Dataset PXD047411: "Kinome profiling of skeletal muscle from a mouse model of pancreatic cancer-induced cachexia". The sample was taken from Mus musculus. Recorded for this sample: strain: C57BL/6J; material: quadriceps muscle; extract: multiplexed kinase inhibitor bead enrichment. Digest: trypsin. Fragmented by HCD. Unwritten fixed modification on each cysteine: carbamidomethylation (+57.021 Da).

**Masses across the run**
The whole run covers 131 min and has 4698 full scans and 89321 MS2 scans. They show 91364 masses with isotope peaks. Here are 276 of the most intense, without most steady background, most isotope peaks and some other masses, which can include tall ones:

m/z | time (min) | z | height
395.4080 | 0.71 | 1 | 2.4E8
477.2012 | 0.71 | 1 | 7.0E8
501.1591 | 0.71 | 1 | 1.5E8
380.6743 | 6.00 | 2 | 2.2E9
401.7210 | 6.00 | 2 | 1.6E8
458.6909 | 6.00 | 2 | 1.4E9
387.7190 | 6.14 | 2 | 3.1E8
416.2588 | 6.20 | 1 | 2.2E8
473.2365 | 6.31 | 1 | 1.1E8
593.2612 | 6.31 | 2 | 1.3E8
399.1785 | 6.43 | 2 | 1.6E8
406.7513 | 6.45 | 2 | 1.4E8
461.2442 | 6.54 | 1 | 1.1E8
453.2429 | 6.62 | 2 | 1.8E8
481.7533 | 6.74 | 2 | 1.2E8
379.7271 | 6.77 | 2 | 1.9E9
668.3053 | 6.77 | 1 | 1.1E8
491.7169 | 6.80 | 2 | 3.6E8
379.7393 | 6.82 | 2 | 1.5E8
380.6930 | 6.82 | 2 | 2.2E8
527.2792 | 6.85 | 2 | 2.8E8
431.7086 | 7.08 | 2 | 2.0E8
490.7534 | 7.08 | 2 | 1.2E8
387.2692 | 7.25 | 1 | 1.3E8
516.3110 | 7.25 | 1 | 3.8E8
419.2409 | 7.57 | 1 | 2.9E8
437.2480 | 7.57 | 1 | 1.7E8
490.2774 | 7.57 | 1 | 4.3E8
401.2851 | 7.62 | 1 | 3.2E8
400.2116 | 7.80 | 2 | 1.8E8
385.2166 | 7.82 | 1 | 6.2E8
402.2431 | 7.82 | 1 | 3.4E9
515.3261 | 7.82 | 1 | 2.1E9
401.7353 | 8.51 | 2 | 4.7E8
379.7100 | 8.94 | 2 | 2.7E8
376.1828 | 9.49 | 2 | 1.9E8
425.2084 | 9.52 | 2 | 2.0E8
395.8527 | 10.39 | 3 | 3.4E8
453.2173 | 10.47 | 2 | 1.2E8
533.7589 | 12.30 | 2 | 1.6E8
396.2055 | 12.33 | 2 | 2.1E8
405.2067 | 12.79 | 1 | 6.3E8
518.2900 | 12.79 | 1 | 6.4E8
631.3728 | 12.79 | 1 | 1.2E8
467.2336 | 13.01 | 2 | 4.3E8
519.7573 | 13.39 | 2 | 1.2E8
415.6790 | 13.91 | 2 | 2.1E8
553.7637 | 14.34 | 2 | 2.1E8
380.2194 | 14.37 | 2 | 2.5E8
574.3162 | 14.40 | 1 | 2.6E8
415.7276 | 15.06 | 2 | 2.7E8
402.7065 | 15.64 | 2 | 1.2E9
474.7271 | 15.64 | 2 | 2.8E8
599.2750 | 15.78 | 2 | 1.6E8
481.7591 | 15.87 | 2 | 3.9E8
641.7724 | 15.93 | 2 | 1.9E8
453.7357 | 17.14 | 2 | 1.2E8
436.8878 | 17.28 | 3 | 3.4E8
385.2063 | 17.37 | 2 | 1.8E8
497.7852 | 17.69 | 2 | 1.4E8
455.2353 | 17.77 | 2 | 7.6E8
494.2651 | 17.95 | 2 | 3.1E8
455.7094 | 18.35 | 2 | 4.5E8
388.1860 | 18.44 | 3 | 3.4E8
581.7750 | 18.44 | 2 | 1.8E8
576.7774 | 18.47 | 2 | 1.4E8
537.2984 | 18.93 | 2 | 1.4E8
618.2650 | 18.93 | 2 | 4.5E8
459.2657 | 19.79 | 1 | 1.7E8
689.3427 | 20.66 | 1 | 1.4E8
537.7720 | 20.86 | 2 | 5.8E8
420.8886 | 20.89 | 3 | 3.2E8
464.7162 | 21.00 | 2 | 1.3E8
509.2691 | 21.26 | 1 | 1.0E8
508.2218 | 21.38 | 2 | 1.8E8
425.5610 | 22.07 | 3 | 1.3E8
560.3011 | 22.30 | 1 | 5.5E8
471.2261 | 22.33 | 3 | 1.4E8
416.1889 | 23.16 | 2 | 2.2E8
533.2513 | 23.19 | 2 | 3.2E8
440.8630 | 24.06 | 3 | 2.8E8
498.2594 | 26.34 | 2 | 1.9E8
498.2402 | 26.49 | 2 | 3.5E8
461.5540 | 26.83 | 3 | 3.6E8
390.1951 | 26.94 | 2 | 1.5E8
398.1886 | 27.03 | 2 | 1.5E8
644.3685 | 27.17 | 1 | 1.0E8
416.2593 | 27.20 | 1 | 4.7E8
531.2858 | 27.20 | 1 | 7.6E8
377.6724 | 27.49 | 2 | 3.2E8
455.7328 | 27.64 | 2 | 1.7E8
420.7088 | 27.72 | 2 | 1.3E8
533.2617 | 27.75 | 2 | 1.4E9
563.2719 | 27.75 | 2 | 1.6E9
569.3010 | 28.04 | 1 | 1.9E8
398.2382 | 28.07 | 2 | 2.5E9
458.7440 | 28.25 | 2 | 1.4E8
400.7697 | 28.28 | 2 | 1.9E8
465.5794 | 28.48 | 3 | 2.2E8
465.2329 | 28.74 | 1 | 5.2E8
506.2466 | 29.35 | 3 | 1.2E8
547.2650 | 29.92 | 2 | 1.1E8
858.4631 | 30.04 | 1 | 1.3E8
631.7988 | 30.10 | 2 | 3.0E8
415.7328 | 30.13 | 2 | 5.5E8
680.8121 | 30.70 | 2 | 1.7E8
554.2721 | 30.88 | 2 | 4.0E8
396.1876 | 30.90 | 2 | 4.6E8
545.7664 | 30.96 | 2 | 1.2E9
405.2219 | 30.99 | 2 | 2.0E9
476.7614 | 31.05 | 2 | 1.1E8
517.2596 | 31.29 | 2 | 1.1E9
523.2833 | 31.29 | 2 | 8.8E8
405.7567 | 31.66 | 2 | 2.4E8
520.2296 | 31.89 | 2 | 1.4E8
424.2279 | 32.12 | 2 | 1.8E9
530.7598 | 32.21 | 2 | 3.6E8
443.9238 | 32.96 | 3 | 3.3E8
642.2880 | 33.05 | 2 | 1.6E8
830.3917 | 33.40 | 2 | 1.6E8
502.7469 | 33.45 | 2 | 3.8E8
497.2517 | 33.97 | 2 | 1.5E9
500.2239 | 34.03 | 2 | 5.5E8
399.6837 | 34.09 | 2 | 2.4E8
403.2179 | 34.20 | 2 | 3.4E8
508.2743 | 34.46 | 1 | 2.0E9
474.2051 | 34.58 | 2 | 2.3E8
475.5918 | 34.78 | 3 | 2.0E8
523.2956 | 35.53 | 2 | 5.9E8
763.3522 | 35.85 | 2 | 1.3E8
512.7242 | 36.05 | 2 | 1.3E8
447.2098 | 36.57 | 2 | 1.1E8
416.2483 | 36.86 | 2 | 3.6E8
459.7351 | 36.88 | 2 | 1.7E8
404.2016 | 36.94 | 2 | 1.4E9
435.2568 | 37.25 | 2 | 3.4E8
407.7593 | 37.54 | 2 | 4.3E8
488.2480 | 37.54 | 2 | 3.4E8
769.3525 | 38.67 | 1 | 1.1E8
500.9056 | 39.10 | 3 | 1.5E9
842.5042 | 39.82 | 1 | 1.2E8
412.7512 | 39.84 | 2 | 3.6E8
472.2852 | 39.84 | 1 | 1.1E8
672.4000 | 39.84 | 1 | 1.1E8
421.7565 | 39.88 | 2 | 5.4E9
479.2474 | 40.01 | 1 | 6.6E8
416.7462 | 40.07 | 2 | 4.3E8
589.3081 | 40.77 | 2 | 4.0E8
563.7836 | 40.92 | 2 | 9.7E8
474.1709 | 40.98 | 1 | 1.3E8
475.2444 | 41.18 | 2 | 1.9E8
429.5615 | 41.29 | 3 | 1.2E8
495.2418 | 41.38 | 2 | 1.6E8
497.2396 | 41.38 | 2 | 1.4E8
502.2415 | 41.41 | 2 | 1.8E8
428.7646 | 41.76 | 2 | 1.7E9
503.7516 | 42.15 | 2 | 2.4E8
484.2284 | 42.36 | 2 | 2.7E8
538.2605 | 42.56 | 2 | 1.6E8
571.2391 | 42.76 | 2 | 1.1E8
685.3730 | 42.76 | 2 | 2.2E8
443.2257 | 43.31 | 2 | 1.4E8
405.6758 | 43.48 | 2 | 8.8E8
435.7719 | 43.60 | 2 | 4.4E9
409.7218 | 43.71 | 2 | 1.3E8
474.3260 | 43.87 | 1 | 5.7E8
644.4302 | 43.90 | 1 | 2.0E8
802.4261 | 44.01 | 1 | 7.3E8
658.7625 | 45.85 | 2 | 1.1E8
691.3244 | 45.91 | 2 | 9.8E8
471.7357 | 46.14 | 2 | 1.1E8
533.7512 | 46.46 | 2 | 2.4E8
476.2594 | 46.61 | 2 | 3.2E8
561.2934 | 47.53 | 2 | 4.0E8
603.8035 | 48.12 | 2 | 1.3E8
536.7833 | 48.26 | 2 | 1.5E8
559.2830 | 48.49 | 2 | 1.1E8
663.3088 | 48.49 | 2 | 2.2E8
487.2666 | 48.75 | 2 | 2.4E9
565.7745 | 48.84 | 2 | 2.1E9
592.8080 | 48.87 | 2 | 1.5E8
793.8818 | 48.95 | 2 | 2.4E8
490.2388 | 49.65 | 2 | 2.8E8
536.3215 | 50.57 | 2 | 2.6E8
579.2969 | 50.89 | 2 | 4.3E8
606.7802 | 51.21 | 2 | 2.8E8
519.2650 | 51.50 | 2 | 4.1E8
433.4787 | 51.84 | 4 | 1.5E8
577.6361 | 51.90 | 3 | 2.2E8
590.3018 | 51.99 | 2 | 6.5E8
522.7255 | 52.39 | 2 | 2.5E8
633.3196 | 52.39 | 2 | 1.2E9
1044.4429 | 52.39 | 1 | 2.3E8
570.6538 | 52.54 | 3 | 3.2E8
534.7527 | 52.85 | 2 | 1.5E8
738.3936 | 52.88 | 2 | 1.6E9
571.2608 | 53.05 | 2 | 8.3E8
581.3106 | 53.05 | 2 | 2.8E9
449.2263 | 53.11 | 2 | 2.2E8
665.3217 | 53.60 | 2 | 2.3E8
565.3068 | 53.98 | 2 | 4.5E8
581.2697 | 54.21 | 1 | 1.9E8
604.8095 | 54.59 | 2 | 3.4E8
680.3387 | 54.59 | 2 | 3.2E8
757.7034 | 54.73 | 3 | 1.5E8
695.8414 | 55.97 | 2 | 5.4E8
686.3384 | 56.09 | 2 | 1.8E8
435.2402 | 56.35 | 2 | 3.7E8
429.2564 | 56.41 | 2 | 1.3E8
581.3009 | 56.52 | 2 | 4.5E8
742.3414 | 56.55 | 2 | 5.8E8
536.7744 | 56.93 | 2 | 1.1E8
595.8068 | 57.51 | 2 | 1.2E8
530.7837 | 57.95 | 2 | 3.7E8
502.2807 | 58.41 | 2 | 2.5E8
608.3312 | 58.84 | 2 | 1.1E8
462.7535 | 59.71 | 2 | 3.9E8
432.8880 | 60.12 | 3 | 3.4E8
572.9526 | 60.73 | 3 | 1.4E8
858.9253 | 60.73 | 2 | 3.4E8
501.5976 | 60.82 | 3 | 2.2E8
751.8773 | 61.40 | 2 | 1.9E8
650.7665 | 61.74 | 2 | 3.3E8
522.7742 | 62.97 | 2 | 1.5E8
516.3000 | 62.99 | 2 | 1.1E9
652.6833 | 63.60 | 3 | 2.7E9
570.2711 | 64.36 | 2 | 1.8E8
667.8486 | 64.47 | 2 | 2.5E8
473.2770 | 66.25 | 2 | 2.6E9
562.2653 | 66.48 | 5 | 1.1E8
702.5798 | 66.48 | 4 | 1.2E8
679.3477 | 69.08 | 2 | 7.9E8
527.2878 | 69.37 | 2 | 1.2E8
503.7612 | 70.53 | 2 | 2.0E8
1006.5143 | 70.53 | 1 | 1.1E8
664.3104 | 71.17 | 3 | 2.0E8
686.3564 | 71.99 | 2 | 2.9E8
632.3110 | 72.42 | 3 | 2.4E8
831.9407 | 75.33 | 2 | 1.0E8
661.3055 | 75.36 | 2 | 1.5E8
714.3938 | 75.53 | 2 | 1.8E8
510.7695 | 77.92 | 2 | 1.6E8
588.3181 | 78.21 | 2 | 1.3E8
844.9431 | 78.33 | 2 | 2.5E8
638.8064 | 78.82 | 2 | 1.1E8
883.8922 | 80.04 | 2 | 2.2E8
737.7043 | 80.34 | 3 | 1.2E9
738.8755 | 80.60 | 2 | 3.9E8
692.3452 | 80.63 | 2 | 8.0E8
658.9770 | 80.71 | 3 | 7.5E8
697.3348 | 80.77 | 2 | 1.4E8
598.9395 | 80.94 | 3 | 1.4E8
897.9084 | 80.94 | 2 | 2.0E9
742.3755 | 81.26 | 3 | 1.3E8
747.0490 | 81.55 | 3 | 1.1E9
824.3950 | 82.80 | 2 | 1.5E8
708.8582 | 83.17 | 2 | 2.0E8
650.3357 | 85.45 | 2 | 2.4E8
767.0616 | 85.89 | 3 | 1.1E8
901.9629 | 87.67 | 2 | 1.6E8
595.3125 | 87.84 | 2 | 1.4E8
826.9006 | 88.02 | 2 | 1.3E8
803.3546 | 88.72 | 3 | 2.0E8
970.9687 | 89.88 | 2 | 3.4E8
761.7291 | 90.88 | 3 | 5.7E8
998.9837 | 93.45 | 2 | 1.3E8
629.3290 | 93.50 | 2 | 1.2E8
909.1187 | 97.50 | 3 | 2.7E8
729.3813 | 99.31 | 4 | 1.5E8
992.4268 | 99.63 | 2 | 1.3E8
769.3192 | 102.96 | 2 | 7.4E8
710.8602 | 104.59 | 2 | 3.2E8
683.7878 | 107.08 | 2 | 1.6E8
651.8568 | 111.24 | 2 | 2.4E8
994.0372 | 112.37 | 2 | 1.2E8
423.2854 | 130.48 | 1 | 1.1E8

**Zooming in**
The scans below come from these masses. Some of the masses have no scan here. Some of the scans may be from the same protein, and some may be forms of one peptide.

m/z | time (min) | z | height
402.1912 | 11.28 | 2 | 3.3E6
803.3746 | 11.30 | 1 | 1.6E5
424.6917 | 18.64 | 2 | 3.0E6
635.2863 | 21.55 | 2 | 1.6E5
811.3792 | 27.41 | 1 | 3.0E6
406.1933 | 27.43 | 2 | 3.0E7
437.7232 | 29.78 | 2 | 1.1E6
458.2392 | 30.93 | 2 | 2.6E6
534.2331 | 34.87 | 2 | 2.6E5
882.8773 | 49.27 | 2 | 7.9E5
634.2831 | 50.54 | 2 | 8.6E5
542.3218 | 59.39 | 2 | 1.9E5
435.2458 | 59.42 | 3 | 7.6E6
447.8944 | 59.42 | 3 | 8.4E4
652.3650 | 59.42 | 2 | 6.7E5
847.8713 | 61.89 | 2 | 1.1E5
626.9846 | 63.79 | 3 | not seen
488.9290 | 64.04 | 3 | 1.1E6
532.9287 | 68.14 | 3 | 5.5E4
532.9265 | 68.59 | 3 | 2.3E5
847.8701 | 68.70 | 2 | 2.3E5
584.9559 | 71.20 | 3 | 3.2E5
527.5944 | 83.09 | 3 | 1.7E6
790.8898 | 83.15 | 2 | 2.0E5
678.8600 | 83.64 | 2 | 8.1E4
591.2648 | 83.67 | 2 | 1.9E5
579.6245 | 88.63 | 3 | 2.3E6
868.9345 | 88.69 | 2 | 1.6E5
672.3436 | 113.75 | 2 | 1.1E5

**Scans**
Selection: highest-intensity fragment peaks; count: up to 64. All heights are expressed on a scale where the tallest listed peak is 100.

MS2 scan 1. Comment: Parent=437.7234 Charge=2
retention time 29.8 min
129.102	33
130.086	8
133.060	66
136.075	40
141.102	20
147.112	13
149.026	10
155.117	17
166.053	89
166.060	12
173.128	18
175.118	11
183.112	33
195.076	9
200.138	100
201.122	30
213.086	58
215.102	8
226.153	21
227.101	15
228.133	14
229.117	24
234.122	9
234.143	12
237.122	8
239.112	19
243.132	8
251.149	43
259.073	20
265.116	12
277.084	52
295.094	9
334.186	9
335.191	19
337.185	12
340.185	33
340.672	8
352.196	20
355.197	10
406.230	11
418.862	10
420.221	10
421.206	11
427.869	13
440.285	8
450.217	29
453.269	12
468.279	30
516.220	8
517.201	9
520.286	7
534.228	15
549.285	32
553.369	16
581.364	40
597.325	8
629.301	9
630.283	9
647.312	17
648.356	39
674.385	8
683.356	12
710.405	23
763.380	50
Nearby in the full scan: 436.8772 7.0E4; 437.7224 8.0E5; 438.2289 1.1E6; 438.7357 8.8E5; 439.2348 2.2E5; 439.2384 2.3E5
Best candidate: NIIHTYN [40%]
From: Nebulin (Neb, A0A571BF46), if the peptide is right
Peak labels:
* 133.060 = y1
* 136.075 = Imm-Y
* 200.138 = a2
* 228.133 = b2
* 334.186 = int. IHT-H2O
* 352.196 = int. IHT
* 516.220 = y4-H2O
* 517.201 = y4-NH3
* 534.228 = y4
* 629.301 = y5-H2O
* 630.283 = y5-NH3
* 647.312 = y5

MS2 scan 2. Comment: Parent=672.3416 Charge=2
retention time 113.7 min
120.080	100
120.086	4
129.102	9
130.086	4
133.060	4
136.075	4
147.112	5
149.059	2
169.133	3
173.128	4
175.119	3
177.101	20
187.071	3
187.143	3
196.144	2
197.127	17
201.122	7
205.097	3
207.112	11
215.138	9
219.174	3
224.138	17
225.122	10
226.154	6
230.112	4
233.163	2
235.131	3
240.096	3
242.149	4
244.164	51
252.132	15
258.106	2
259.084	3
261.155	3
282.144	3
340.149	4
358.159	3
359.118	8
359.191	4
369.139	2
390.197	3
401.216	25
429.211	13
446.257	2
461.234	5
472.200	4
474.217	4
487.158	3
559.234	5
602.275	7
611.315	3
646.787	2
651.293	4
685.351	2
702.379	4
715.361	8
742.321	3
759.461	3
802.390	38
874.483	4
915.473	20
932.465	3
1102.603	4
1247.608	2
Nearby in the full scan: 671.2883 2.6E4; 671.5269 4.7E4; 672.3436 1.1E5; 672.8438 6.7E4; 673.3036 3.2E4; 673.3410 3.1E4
Best candidate: [Gln->pyro-Glu]-QIGFLSLQDDPK [99%]
From: Nebulin (Neb, A0A571BF46)
Peak labels:
* 120.080 = Imm-F
* 129.102 = y1-H2O
* 130.086 = y1-NH3
* 147.112 = y1
* 173.128 = int. LS-CO
* 177.101 = int. GF-CO
* 197.127 = a2
* 201.122 = int. LS
* 205.097 = int. GF
* 207.112 = b2-H2O
* 225.122 = b2
* 226.154 = y2-H2O
* 242.149 = int. LQ
* 244.164 = y2
* 282.144 = b3
* 359.118 = int. QDD
* 359.191 = y3
* 401.216 = a4
* 429.211 = b4
* 472.200 = int. LQDD
* 474.217 = y4
* 602.275 = y5
* 611.315 = b6-H2O
* 715.361 = y6
* 802.390 = y7
* 915.473 = y8

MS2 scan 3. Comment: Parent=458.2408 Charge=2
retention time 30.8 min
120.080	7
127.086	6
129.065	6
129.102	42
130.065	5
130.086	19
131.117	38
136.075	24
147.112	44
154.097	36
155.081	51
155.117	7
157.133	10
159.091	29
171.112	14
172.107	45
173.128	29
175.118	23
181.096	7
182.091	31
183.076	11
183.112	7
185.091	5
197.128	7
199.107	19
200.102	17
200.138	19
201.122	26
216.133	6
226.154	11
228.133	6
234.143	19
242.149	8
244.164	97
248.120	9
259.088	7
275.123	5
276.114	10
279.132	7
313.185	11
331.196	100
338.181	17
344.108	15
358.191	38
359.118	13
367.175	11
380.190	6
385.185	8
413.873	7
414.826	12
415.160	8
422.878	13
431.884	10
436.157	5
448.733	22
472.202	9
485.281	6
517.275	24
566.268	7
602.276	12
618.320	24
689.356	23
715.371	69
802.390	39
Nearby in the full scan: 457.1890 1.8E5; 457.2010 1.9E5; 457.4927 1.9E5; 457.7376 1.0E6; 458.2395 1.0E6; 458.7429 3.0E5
Against scan 2, the neutral mass is about 428.20 Da lighter. The peaks in common include that scan's y1, y2, y5 and y7.
Best candidate: LSLQDDPK [98%]
From: Nebulin (Neb, A0A571BF46)
Peak labels:
* 129.102 = y1-H2O
* 130.086 = y1-NH3
* 147.112 = y1
* 173.128 = a2
* 183.112 = b2-H2O
* 201.122 = b2
* 226.154 = y2-H2O
* 244.164 = y2
* 359.118 = int. QDD
* 472.202 = int. LQDD
* 602.276 = y5
* 802.390 = y7

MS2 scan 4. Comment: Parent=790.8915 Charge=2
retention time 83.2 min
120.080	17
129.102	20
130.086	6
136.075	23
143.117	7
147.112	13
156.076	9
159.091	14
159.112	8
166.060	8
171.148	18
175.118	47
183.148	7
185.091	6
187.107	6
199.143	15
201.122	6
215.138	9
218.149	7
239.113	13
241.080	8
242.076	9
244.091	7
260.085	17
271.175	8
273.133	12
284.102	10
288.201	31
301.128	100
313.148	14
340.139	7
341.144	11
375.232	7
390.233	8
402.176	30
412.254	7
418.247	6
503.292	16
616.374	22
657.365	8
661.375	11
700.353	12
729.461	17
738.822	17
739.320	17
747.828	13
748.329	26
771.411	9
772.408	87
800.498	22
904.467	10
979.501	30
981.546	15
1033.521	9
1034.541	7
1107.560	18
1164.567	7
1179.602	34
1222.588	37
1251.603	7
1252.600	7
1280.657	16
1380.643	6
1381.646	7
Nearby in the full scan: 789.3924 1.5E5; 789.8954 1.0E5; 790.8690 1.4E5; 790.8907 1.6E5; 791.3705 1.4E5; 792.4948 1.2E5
Best candidate: YHTPLDMFSVTAAK [90%]
From: Nebulin (Neb, A0A571BF46)
Peak labels:
* 120.080 = Imm-F
* 129.102 = y1-H2O
* 130.086 = y1-NH3
* 136.075 = Imm-Y
* 147.112 = y1
* 201.122 = y2-NH3
* 218.149 = y2
* 271.175 = y3-H2O
* 273.133 = a2
* 301.128 = b2
* 390.233 = y4
* 402.176 = b3
* 700.353 = y13-H2O++
* 1179.602 = y11
* 1280.657 = y12

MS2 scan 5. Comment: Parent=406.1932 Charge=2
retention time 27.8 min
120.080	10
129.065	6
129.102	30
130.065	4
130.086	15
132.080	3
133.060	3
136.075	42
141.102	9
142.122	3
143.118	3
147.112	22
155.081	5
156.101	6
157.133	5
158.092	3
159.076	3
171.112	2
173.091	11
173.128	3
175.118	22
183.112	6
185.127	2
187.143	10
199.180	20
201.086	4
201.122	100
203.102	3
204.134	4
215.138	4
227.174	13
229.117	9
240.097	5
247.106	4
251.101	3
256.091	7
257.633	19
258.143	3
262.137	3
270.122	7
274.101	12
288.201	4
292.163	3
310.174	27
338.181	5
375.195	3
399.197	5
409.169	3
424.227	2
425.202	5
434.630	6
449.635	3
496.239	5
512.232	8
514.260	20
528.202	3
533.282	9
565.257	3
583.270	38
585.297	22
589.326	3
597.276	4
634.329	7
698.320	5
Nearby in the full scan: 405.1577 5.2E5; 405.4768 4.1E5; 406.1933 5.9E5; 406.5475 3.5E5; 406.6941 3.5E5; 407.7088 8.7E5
Best candidate: DIASDYK [99%]
From: Nebulin (Neb, A0A571BF46)
Peak labels:
* 129.102 = y1-H2O
* 130.086 = y1-NH3
* 136.075 = Imm-Y
* 147.112 = y1
* 157.133 = int. IA-CO
* 159.076 = int. AS
* 185.127 = int. IA
* 201.122 = a2
* 229.117 = b2
* 256.091 = int. ASD-H2O
* 274.101 = int. ASD
* 292.163 = y2-H2O
* 310.174 = y2
* 425.202 = y3
* 512.232 = y4
* 565.257 = y5-H2O
* 583.270 = y5

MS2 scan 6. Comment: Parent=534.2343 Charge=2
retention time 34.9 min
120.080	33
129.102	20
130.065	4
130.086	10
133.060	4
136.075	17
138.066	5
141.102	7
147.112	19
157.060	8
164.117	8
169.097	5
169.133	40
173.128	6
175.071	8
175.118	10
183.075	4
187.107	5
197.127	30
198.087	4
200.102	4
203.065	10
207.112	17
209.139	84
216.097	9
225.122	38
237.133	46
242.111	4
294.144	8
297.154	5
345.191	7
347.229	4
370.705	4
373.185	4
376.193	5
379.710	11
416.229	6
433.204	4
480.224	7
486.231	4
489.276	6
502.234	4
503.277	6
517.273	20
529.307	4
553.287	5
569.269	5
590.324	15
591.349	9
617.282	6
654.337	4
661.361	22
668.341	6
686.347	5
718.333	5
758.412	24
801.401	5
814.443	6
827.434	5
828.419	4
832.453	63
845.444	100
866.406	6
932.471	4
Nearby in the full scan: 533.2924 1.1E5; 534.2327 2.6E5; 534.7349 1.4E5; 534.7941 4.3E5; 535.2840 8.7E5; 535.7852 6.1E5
Best candidate: SDFTHWM[Oxidation]K [90%]
From: Nebulin (Neb, A0A571BF46)
Peak labels:
* 120.080 = Imm-F
* 129.102 = y1-H2O
* 130.086 = y1-NH3
* 147.112 = y1
* 175.071 = a2
* 203.065 = b2
* 294.144 = y2
* 416.229 = y3-CH4SO
* 433.204 = y6++
* 480.224 = y3
* 502.234 = precursor-CH4SO++
* 553.287 = y4-CH4SO
* 617.282 = y4
* 654.337 = y5-CH4SO
* 718.333 = y5
* 801.401 = y6-CH4SO

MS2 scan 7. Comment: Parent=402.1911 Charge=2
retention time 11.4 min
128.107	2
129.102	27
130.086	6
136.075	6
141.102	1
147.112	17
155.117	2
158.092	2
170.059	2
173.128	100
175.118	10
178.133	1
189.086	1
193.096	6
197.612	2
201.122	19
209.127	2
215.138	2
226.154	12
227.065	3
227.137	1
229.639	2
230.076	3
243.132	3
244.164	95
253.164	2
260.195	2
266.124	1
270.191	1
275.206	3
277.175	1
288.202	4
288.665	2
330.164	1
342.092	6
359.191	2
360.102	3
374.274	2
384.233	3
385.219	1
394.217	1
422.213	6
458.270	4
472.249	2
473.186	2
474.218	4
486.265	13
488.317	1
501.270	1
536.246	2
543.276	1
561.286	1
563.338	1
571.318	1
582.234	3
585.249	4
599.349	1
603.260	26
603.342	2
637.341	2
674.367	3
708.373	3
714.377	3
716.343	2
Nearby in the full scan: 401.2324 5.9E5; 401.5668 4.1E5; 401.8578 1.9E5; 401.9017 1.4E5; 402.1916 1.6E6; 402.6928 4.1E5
Best candidate: SLEDDPK [99%]
From: Nebulin (Neb, A0A571BF46)
Peak labels:
* 129.102 = y1-H2O
* 130.086 = y1-NH3
* 147.112 = y1
* 173.128 = a2
* 201.122 = b2
* 215.138 = int. LE-CO
* 226.154 = y2-H2O
* 227.137 = y2-NH3
* 243.132 = int. LE
* 244.164 = y2
* 330.164 = b3
* 342.092 = int. EDD-H2O
* 359.191 = y3
* 360.102 = int. EDD
* 473.186 = int. LEDD
* 474.218 = y4
* 585.249 = y5-H2O
* 603.260 = y5
* 716.343 = y6

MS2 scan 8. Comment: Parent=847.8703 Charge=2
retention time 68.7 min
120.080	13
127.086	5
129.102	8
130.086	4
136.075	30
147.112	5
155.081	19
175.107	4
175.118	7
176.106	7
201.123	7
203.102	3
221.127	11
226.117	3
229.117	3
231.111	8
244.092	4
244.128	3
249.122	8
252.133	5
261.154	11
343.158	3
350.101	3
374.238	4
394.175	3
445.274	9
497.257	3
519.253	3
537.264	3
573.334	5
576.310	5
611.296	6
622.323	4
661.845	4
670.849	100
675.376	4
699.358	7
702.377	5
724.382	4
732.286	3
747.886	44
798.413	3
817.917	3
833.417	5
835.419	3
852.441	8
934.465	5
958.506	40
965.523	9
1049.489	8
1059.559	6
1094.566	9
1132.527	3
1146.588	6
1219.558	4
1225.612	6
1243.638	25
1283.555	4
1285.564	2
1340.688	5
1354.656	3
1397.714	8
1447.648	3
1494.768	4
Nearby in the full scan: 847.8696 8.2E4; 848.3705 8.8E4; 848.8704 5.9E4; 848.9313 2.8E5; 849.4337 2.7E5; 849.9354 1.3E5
Best candidate: FTYSM[Oxidation]DTMEQALNK [99%]
From: Nebulin (Neb, A0A571BF46)
Peak labels:
* 120.080 = Imm-F
* 129.102 = y1-H2O
* 130.086 = y1-NH3
* 136.075 = Imm-Y
* 147.112 = y1
* 221.127 = a2
* 231.111 = b2-H2O
* 244.128 = y2-NH3
* 249.122 = b2
* 261.154 = y2
* 350.101 = int. SM[Oxidation]D
* 374.238 = y3
* 394.175 = b3-H2O
* 445.274 = y4
* 573.334 = y5
* 702.377 = y6
* 833.417 = y7
* 934.465 = y8
* 1049.489 = y9
* 1132.527 = y10-CH4SO
* 1219.558 = y11-CH4SO
* 1283.555 = y11

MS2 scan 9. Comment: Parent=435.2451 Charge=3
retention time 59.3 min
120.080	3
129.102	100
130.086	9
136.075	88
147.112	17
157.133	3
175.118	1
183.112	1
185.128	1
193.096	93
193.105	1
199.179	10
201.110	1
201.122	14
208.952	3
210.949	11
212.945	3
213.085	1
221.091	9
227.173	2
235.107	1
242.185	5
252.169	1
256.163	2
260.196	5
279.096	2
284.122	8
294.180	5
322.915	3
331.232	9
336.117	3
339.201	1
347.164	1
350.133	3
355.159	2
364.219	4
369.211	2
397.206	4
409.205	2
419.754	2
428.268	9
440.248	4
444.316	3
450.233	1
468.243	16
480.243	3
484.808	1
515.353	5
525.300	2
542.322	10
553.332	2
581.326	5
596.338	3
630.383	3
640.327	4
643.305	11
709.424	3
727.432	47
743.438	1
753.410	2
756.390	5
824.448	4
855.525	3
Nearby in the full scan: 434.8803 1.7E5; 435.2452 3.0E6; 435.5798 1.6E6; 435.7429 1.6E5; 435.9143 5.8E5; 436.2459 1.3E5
Best candidate: GYDLKPDAIAIK [99%]
From: Nebulin (Neb, A0A571BF46)
Peak labels:
* 129.102 = y1-H2O
* 130.086 = y1-NH3
* 136.075 = Imm-Y
* 147.112 = y1
* 157.133 = int. AI-CO
* 185.128 = int. AI
* 193.096 = a2
* 213.085 = int. PD
* 221.091 = b2
* 242.185 = y2-H2O
* 256.163 = int. AIA
* 260.196 = y2
* 279.096 = int. YD
* 284.122 = int. PDA
* 331.232 = y3
* 336.117 = b3
* 364.219 = y7++
* 397.206 = int. PDAI
* 419.754 = y8-NH3++
* 428.268 = y8++
* 444.316 = y4
* 468.243 = int. PDAIA
* 484.808 = y9++
* 515.353 = y5
* 542.322 = y10++
* 581.326 = int. PDAIAI
* 630.383 = y6
* 709.424 = y7-H2O
* 727.432 = y7
* 855.525 = y8
Another precursor seems to contribute: ILYADFK (2+, m/z 435.24): b2 227.173, y2 294.180, y3 409.205, y4 480.243, y5 643.305, y6 756.390

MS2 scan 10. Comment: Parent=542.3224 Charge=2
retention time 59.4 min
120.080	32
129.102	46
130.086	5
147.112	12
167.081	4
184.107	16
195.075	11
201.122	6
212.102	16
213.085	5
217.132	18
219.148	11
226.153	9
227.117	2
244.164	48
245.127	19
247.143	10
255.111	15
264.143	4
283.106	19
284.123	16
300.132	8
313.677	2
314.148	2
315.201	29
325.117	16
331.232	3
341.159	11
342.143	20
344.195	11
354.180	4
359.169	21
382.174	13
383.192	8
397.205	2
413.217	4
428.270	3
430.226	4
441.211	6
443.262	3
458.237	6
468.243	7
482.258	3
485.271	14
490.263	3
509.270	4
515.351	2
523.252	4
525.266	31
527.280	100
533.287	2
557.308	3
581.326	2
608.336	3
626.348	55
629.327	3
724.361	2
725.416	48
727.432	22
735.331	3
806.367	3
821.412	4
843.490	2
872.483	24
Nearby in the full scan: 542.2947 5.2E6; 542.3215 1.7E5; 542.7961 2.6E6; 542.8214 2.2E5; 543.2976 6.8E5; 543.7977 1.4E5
Relative to scan 9, this peptide measures about 220.08 Da lighter. The two peak together, so the shorter may have broken off the longer in the ion source. Shared peaks include that scan's y1, y3, y5, y7 and y8++.
Best candidate: DLKPDAIAIK [75%]
From: Nebulin (Neb, A0A571BF46), if the peptide is right
Peak labels:
* 129.102 = y1-H2O
* 130.086 = y1-NH3
* 147.112 = y1
* 201.122 = a2
* 331.232 = y3
* 428.270 = y8++
* 515.351 = y5
* 727.432 = y7

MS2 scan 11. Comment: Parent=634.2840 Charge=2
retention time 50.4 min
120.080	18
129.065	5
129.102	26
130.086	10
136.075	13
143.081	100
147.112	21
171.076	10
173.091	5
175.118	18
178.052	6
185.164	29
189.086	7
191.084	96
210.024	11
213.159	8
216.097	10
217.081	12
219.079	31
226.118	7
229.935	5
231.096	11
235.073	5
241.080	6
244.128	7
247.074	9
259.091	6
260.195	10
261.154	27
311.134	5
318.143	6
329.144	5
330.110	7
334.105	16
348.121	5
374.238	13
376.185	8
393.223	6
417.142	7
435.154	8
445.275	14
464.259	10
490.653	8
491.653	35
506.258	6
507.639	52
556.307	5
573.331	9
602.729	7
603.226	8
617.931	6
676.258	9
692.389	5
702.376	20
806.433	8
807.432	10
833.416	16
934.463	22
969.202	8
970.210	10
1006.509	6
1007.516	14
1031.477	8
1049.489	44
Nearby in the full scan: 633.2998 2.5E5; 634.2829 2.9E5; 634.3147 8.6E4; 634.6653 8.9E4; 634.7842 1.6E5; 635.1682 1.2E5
Compared with scan 8, this peptide measures about 427.17 Da lighter. The peaks in common include scan 8's y2, y3, y4, y5, y6, y7, y8 and y9.
Best candidate: SMDTMEQALNK [99%]
From: Nebulin (Neb, A0A571BF46)
Peak labels:
* 129.102 = y1-H2O
* 130.086 = y1-NH3
* 147.112 = y1
* 191.084 = a2
* 219.079 = b2
* 244.128 = y2-NH3
* 261.154 = y2
* 311.134 = int. EQA-H2O
* 329.144 = int. EQA
* 330.110 = int. MDT-H2O
* 334.105 = b3
* 348.121 = int. MDT
* 374.238 = y3
* 417.142 = b4-H2O
* 435.154 = b4
* 445.275 = y4
* 556.307 = y5-NH3
* 573.331 = y5
* 702.376 = y6
* 833.416 = y7
* 934.463 = y8
* 1031.477 = y9-H2O
* 1049.489 = y9

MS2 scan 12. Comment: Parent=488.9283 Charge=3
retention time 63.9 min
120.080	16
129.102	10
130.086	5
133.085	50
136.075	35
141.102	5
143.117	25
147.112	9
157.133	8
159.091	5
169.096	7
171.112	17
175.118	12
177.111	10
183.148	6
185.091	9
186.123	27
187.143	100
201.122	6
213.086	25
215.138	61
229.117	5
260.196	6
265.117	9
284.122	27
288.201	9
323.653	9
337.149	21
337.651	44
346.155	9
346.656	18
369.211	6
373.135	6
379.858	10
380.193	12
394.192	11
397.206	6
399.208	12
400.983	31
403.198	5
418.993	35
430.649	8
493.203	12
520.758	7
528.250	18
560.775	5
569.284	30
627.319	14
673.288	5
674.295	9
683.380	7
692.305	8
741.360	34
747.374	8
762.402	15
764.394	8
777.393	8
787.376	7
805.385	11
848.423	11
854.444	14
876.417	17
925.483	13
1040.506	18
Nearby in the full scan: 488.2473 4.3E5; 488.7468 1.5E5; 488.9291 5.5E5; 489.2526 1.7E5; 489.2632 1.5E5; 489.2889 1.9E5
Best candidate: TLLPDALNVEHSR [99%]
From: Nebulin (Neb, A0A571BF46)
Peak labels:
* 175.118 = y1
* 187.143 = a2
* 215.138 = b2
* 284.122 = int. PDA
* 379.858 = y10+++
* 380.193 = y10+++ M+1
* 397.206 = int. LPDA
* 399.208 = y3
* 520.758 = y9++
* 528.250 = y4
* 560.775 = y10-NH3++
* 569.284 = y10++
* 627.319 = y5
* 741.360 = y6
* 854.444 = y7
* 925.483 = y8
* 1040.506 = y9

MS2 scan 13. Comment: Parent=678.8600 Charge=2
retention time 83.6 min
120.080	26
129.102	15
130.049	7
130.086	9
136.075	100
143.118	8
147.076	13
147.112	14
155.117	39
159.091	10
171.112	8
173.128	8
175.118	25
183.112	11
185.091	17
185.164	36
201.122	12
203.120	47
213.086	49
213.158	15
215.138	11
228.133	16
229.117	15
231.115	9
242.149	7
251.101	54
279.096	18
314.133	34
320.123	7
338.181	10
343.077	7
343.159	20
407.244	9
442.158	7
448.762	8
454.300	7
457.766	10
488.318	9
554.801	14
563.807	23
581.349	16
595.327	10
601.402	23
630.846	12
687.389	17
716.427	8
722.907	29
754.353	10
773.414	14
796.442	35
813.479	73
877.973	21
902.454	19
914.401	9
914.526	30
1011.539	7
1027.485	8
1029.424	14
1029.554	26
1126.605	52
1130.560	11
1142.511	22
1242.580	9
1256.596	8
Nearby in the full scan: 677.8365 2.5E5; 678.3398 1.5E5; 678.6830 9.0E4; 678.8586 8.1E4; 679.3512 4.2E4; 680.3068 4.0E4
Best candidate: VMPDTPDILLSR [99%]
From: Nebulin (Neb, A0A571BF46)
Peak labels:
* 175.118 = y1
* 203.120 = a2
* 231.115 = b2
* 314.133 = int. PDT
* 407.244 = y7++
* 448.762 = y8-H2O++
* 457.766 = y8++
* 488.318 = y4
* 554.801 = y10-H2O++
* 563.807 = y10++
* 601.402 = y5
* 716.427 = y6
* 813.479 = y7
* 914.526 = y8
* 1011.539 = y9-H2O
* 1029.554 = y9
* 1126.605 = y10

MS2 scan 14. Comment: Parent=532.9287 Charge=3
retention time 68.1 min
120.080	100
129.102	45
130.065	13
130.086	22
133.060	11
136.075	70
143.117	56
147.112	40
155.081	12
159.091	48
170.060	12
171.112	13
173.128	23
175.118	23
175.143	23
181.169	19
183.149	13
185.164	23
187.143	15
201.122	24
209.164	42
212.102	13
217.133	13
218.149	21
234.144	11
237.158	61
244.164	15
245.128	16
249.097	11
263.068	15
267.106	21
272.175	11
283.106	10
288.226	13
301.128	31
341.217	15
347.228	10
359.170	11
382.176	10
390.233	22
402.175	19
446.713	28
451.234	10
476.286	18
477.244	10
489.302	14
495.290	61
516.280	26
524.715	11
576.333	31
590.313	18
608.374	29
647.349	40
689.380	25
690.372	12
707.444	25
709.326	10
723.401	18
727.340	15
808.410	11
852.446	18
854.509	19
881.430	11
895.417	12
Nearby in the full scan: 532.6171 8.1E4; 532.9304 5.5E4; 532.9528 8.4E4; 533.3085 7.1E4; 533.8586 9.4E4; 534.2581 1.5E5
Compared with scan 4, the neutral mass is about 16.00 Da heavier. Shared peaks include that scan's b2, b3, y1, y2 and y4.
Best candidate: YHTPLDM[Oxidation]FSVTAAK [99%]
From: Nebulin (Neb, A0A571BF46)
Peak labels:
* 120.080 = Imm-F
* 129.102 = y1-H2O
* 130.086 = y1-NH3
* 136.075 = Imm-Y
* 147.112 = y1
* 201.122 = y2-NH3
* 218.149 = y2
* 301.128 = b2
* 390.233 = y4
* 402.175 = b3
* 489.302 = y5
* 576.333 = y6
* 709.326 = b6-H2O
* 723.401 = y7
* 727.340 = b6
Another precursor seems to contribute: NPFVLPGPPK (2+, m/z 533.31): b2 212.102, y2 244.164, y3 341.217, b3 359.170, y5 495.290, y6 608.374, y7 707.444, y8 854.509

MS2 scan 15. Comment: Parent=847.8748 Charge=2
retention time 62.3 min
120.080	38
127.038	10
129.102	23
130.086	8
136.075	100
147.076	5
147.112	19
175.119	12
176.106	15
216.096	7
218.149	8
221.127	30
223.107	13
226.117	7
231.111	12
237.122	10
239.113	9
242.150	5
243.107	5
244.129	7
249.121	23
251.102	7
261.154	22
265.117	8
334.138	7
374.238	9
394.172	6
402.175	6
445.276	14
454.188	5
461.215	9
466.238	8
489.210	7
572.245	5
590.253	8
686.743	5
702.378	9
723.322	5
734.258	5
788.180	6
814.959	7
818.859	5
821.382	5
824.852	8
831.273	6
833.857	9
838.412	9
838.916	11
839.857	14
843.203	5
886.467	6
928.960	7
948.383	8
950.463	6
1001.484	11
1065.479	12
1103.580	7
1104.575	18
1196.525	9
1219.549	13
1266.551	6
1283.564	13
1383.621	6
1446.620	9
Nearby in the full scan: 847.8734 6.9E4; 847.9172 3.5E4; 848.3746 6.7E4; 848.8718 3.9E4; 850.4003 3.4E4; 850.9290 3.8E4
The same precursor as scan 8, but 6 min earlier. A modification may sit on another residue here, which would move the fragments between the two sites. Recurring here: scan 8's b2, y1, y2, y3, y4, y6 and y11.
Best candidate: FTYSMDTM[Oxidation]EQALNK [99%]
From: Nebulin (Neb, A0A571BF46)
Peak labels:
* 120.080 = Imm-F
* 129.102 = y1-H2O
* 130.086 = y1-NH3
* 136.075 = Imm-Y
* 147.112 = y1
* 221.127 = a2
* 223.107 = int. YS-CO
* 231.111 = b2-H2O
* 237.122 = int. TY-CO
* 244.129 = y2-NH3
* 249.121 = b2
* 251.102 = int. YS
* 261.154 = y2
* 265.117 = int. TY
* 374.238 = y3
* 394.172 = b3-H2O
* 445.276 = y4
* 590.253 = y10-NH3++
* 702.378 = y6
* 950.463 = y8
* 1001.484 = y9-CH4SO
* 1065.479 = y9
* 1196.525 = y10
* 1266.551 = y11-NH3
* 1283.564 = y11
* 1446.620 = y12

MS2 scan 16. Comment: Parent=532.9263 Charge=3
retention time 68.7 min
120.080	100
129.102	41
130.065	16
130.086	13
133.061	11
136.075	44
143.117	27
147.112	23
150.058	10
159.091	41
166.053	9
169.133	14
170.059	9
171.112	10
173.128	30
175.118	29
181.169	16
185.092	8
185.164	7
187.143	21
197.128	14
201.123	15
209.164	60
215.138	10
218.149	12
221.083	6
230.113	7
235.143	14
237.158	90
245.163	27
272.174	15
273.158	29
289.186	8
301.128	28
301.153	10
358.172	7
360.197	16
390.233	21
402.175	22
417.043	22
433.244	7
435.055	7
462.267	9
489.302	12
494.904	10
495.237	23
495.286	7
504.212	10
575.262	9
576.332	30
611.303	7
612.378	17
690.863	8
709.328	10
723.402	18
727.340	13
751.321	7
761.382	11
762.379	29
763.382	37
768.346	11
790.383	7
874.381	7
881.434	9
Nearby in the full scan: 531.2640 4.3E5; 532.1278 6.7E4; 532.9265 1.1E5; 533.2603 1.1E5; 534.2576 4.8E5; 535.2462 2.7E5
The same precursor as scan 14. Shared peaks include scan 14's b3, b6, y1, y2, y4, y5, y6 and y7.
Best candidate: YHTPLDM[Oxidation]FSVTAAK [99%]
From: Nebulin (Neb, A0A571BF46)
Peak labels:
* 120.080 = Imm-F
* 129.102 = y1-H2O
* 130.086 = y1-NH3
* 136.075 = Imm-Y
* 147.112 = y1
* 201.123 = y2-NH3
* 218.149 = y2
* 289.186 = y3
* 301.128 = b2
* 390.233 = y4
* 402.175 = b3
* 489.302 = y5
* 576.332 = y6
* 709.328 = b6-H2O
* 723.402 = y7
* 727.340 = b6

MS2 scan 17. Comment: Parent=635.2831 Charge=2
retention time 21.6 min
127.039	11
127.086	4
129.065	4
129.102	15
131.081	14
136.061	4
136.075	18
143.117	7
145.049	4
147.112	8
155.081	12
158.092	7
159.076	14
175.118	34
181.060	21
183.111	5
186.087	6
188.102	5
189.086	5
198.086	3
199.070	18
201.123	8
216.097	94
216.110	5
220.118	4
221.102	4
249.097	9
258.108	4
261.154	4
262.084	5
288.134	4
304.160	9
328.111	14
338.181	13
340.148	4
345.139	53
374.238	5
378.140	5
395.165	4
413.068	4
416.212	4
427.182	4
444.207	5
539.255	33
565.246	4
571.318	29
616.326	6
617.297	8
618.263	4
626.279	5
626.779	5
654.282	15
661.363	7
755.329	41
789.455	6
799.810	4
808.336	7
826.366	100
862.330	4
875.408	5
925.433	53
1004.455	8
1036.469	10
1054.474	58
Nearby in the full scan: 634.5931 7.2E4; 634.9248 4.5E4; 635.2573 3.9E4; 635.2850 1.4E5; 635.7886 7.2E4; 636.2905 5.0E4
Best candidate: SQEVATN[Deamidated]SNYR [98%]
From: Nebulin (Neb, A0A571BF46)
Peak labels:
* 136.075 = Imm-Y
* 158.092 = y1-NH3
* 175.118 = y1
* 188.102 = a2
* 198.086 = b2-H2O
* 199.070 = b2-NH3
* 216.097 = b2
* 258.108 = int. QE
* 328.111 = b3-NH3
* 338.181 = y2
* 345.139 = b3
* 416.212 = a4
* 427.182 = b4-NH3
* 444.207 = b4
* 539.255 = y4
* 626.279 = precursor-H2O++
* 626.779 = precursor-NH3++
* 654.282 = y5
* 755.329 = y6
* 826.366 = y7
* 925.433 = y8
* 1036.469 = y9-H2O
* 1054.474 = y9

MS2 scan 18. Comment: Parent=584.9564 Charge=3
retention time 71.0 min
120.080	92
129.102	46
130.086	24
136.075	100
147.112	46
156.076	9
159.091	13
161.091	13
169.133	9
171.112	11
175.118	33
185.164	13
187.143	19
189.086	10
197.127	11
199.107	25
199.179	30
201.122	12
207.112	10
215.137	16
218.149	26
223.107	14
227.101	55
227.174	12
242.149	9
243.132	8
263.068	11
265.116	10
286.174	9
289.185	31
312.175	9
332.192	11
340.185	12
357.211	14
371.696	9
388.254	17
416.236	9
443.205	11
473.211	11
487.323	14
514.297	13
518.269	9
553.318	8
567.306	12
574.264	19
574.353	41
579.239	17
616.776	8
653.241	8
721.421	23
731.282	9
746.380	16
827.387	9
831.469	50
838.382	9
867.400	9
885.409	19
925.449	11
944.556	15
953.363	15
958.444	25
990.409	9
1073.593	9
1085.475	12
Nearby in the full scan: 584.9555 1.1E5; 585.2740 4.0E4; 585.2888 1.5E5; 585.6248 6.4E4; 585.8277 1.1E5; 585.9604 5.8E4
Best candidate: TSFHTPVDM[Oxidation]FSVVAAK [99%]
From: Nebulin (Neb, A0A571BF46)
Peak labels:
* 120.080 = Imm-F
* 129.102 = y1-H2O
* 130.086 = y1-NH3
* 147.112 = y1
* 161.091 = a2
* 189.086 = b2
* 201.122 = y2-NH3
* 218.149 = y2
* 242.149 = int. VAA
* 286.174 = int. SVV
* 289.185 = y3
* 357.211 = int. SVVA
* 388.254 = y4
* 443.205 = b8++
* 473.211 = b4
* 487.323 = y5
* 574.264 = b5
* 574.353 = y6
* 721.421 = y7
* 867.400 = b8-H2O
* 885.409 = b8

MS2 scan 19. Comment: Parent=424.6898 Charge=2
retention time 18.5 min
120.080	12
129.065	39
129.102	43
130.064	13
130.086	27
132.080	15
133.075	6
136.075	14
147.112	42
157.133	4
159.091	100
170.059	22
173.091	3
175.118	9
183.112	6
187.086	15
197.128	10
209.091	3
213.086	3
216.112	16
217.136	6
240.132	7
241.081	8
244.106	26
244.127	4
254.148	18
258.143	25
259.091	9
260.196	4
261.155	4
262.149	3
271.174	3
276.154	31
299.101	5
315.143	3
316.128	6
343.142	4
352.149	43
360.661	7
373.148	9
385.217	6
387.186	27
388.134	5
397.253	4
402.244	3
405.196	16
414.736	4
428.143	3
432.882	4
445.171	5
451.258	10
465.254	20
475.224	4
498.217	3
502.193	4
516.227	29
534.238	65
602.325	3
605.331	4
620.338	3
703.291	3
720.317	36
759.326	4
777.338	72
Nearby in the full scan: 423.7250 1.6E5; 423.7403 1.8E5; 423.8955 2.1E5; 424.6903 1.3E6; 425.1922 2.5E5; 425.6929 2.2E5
Best candidate: AGWEEEK [99%]
From: Nebulin (Neb, A0A571BF46)
Peak labels:
* 129.065 = b2
* 129.102 = y1-H2O
* 130.086 = y1-NH3
* 147.112 = y1
* 159.091 = Imm-W
* 216.112 = int. GW-CO
* 241.081 = int. EE-H2O
* 244.106 = int. GW
* 258.143 = y2-H2O
* 259.091 = int. EE
* 276.154 = y2
* 315.143 = b3
* 316.128 = int. WE
* 352.149 = y5-NH3++
* 360.661 = y5++
* 373.148 = int. GWE
* 387.186 = y3-H2O
* 388.134 = int. EEE
* 405.196 = y3
* 445.171 = int. WEE
* 502.193 = int. GWEE
* 516.227 = y4-H2O
* 534.238 = y4
* 703.291 = y5-NH3
* 720.317 = y5
* 759.326 = y6-H2O
* 777.338 = y6

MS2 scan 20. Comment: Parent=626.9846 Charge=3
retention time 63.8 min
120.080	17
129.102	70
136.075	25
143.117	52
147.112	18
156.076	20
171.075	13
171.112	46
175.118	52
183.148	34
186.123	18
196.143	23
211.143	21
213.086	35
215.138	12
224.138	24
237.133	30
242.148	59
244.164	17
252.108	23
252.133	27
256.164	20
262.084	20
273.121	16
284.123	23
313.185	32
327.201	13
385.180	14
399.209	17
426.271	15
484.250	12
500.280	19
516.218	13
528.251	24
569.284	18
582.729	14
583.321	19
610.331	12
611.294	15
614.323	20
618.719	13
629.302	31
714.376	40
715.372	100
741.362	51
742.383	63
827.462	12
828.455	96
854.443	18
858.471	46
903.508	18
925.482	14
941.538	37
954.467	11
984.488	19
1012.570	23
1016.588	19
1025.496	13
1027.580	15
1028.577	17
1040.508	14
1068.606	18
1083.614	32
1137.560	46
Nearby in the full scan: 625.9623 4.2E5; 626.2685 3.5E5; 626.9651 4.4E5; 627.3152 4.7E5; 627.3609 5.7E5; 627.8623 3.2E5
Against scan 12, this peptide measures about 414.17 Da heavier. The peaks in common include scan 12's y1, y3, y4, y6, y7, y8, y9 and y10++. Shifted by that mass: that scan's b2 to 629.302 (b5 here).
Best candidate: HNYTLLPDALNVEHSR [99%]
From: Nebulin (Neb, A0A571BF46)
Peak labels:
* 136.075 = Imm-Y
* 175.118 = y1
* 252.108 = b2
* 284.123 = int. PDA
* 327.201 = int. LNV
* 399.209 = y3
* 516.218 = b4
* 528.251 = y4
* 569.284 = y10++
* 611.294 = b5-H2O
* 629.302 = b5
* 741.362 = y6
* 742.383 = b6
* 854.443 = y7
* 925.482 = y8
* 954.467 = b8
* 1025.496 = b9
* 1040.508 = y9
* 1137.560 = y10

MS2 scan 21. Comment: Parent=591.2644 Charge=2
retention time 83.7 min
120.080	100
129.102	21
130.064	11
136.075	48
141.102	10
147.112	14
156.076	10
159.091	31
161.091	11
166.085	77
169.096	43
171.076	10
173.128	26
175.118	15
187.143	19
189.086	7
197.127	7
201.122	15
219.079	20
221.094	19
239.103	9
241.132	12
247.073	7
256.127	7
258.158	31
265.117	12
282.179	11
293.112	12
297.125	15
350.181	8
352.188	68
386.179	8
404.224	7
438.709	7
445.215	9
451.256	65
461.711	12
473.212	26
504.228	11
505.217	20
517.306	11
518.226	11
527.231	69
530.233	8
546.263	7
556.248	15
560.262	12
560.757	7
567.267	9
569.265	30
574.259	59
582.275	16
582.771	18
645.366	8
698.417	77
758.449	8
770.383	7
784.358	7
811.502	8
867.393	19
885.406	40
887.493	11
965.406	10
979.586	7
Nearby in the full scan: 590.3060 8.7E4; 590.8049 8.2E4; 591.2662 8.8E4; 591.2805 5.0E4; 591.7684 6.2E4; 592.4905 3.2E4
Against scan 18, this peptide measures about 571.33 Da lighter. Recurring here: scan 18's b2, b4, b5 and b8.
Best candidate: TSFHTPVDMF [99%]
From: Nebulin (Neb, A0A571BF46)
Peak labels:
* 120.080 = Imm-F
* 161.091 = a2
* 166.085 = y1
* 171.076 = b2-H2O
* 189.086 = b2
* 297.125 = y2
* 386.179 = int. FHT
* 445.215 = a4
* 473.212 = b4
* 546.263 = a5
* 556.248 = b5-H2O
* 574.259 = b5
* 770.383 = b7
* 867.393 = b8-H2O
* 885.406 = b8

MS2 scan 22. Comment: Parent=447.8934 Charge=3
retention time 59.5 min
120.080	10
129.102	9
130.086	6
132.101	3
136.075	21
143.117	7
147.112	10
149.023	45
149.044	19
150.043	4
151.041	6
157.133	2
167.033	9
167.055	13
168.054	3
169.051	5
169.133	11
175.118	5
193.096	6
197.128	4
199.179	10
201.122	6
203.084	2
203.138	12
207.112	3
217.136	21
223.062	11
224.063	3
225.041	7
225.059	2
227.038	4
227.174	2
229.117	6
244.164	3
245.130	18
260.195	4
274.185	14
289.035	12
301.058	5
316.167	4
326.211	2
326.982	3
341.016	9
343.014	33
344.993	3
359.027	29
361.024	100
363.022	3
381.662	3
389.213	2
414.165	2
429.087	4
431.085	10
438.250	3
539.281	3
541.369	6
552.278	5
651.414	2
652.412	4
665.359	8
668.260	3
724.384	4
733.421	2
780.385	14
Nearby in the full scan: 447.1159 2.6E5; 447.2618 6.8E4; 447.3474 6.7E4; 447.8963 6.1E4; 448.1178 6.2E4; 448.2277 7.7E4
Best candidate: unidentified

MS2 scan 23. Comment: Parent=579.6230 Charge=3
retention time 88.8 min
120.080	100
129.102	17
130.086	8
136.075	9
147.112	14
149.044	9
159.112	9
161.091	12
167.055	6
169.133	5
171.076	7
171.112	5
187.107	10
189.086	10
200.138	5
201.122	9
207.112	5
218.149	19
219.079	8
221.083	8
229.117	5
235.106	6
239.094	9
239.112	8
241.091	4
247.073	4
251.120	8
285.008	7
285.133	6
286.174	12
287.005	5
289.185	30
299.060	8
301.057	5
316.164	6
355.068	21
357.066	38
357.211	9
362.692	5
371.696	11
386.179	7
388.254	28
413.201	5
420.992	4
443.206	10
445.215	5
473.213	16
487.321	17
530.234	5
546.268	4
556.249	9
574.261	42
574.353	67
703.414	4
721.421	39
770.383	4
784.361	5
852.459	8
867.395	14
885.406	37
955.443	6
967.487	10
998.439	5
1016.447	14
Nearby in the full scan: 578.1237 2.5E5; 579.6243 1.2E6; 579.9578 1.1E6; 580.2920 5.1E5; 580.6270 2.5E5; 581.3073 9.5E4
Compared with scan 18, the neutral mass is about 16.00 Da lighter. The peaks in common include that scan's b8++, y1, y2, y3, y4, y5, y6 and y7.
Best candidate: TSFHTPVDMFSVVAAK [99%]
From: Nebulin (Neb, A0A571BF46)
Peak labels:
* 120.080 = Imm-F
* 129.102 = y1-H2O
* 130.086 = y1-NH3
* 147.112 = y1
* 159.112 = int. SV-CO
* 161.091 = a2
* 171.076 = b2-H2O
* 171.112 = int. VA
* 187.107 = int. SV
* 189.086 = b2
* 200.138 = y2-H2O
* 201.122 = y2-NH3
* 207.112 = int. SF-CO
* 218.149 = y2
* 219.079 = int. DM-CO
* 235.106 = int. SF
* 239.112 = int. HT
* 247.073 = int. DM
* 285.133 = int. FH
* 286.174 = int. SVV
* 289.185 = y3
* 357.211 = int. SVVA
* 386.179 = int. FHT
* 388.254 = y4
* 413.201 = int. TPVD
* 443.206 = b8++
* 445.215 = a4
* 473.213 = b4
* 487.321 = y5
* 546.268 = a5
* 556.249 = b5-H2O
* 574.261 = b5
* 574.353 = y6
* 703.414 = y7-H2O
* 721.421 = y7
* 770.383 = b7
* 852.459 = y8
* 867.395 = b8-H2O
* 885.406 = b8
* 967.487 = y9
* 998.439 = b9-H2O
* 1016.447 = b9

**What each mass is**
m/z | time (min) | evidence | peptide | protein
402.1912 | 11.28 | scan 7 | SLEDDPK | Neb
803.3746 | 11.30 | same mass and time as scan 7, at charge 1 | SLEDDPK | Neb
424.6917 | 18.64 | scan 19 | AGWEEEK | Neb
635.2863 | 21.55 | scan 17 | SQEVATN[Deamidated]SNYR | Neb
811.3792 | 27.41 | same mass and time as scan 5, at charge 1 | DIASDYK | Neb
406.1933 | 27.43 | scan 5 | DIASDYK | Neb
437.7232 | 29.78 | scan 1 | NIIHTYN (only a guess) | Neb, if the peptide is right
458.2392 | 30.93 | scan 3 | LSLQDDPK | Neb
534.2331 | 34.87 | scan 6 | SDFTHWM[Oxidation]K | Neb
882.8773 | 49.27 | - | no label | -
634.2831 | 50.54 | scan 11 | SMDTMEQALNK | Neb
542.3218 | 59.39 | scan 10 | DLKPDAIAIK (uncertain) | Neb, if the peptide is right
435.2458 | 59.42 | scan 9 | GYDLKPDAIAIK | Neb
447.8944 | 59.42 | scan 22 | no label | -
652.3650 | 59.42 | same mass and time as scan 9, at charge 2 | GYDLKPDAIAIK | Neb
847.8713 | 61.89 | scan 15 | FTYSMDTM[Oxidation]EQALNK | Neb
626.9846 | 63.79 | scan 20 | HNYTLLPDALNVEHSR | Neb
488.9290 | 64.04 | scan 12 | TLLPDALNVEHSR | Neb
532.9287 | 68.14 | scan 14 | YHTPLDM[Oxidation]FSVTAAK | Neb
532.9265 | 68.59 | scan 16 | YHTPLDM[Oxidation]FSVTAAK | Neb
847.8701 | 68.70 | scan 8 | FTYSM[Oxidation]DTMEQALNK | Neb
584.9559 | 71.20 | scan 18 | TSFHTPVDM[Oxidation]FSVVAAK | Neb
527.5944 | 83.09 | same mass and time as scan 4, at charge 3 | YHTPLDMFSVTAAK | Neb
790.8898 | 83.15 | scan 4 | YHTPLDMFSVTAAK | Neb
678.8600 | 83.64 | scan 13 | VMPDTPDILLSR | Neb
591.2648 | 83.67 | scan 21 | TSFHTPVDMF | Neb
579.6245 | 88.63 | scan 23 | TSFHTPVDMFSVVAAK | Neb
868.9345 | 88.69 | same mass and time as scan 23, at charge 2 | TSFHTPVDMFSVVAAK | Neb
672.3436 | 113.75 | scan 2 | [Gln->pyro-Glu]-QIGFLSLQDDPK | Neb

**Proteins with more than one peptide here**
- Scans 2, 3, 4, 5, 6, 7, 8, 9, 11, 12, 13, 14, 15, 16, 17, 18, 19, 20, 21 and 23: 16 peptides of Nebulin (Neb, A0A571BF46). These scans cover residues 1582-1593, 1620-1633, 1635-1645, 1649-1664, 1677-1684, 1720-1733, 1757-1768, 1781-1787, 1790-1801, 1808-1814, 1831-1837 and 1862-1877 of its 7488 residues. Scans 1 and 10 may belong here too.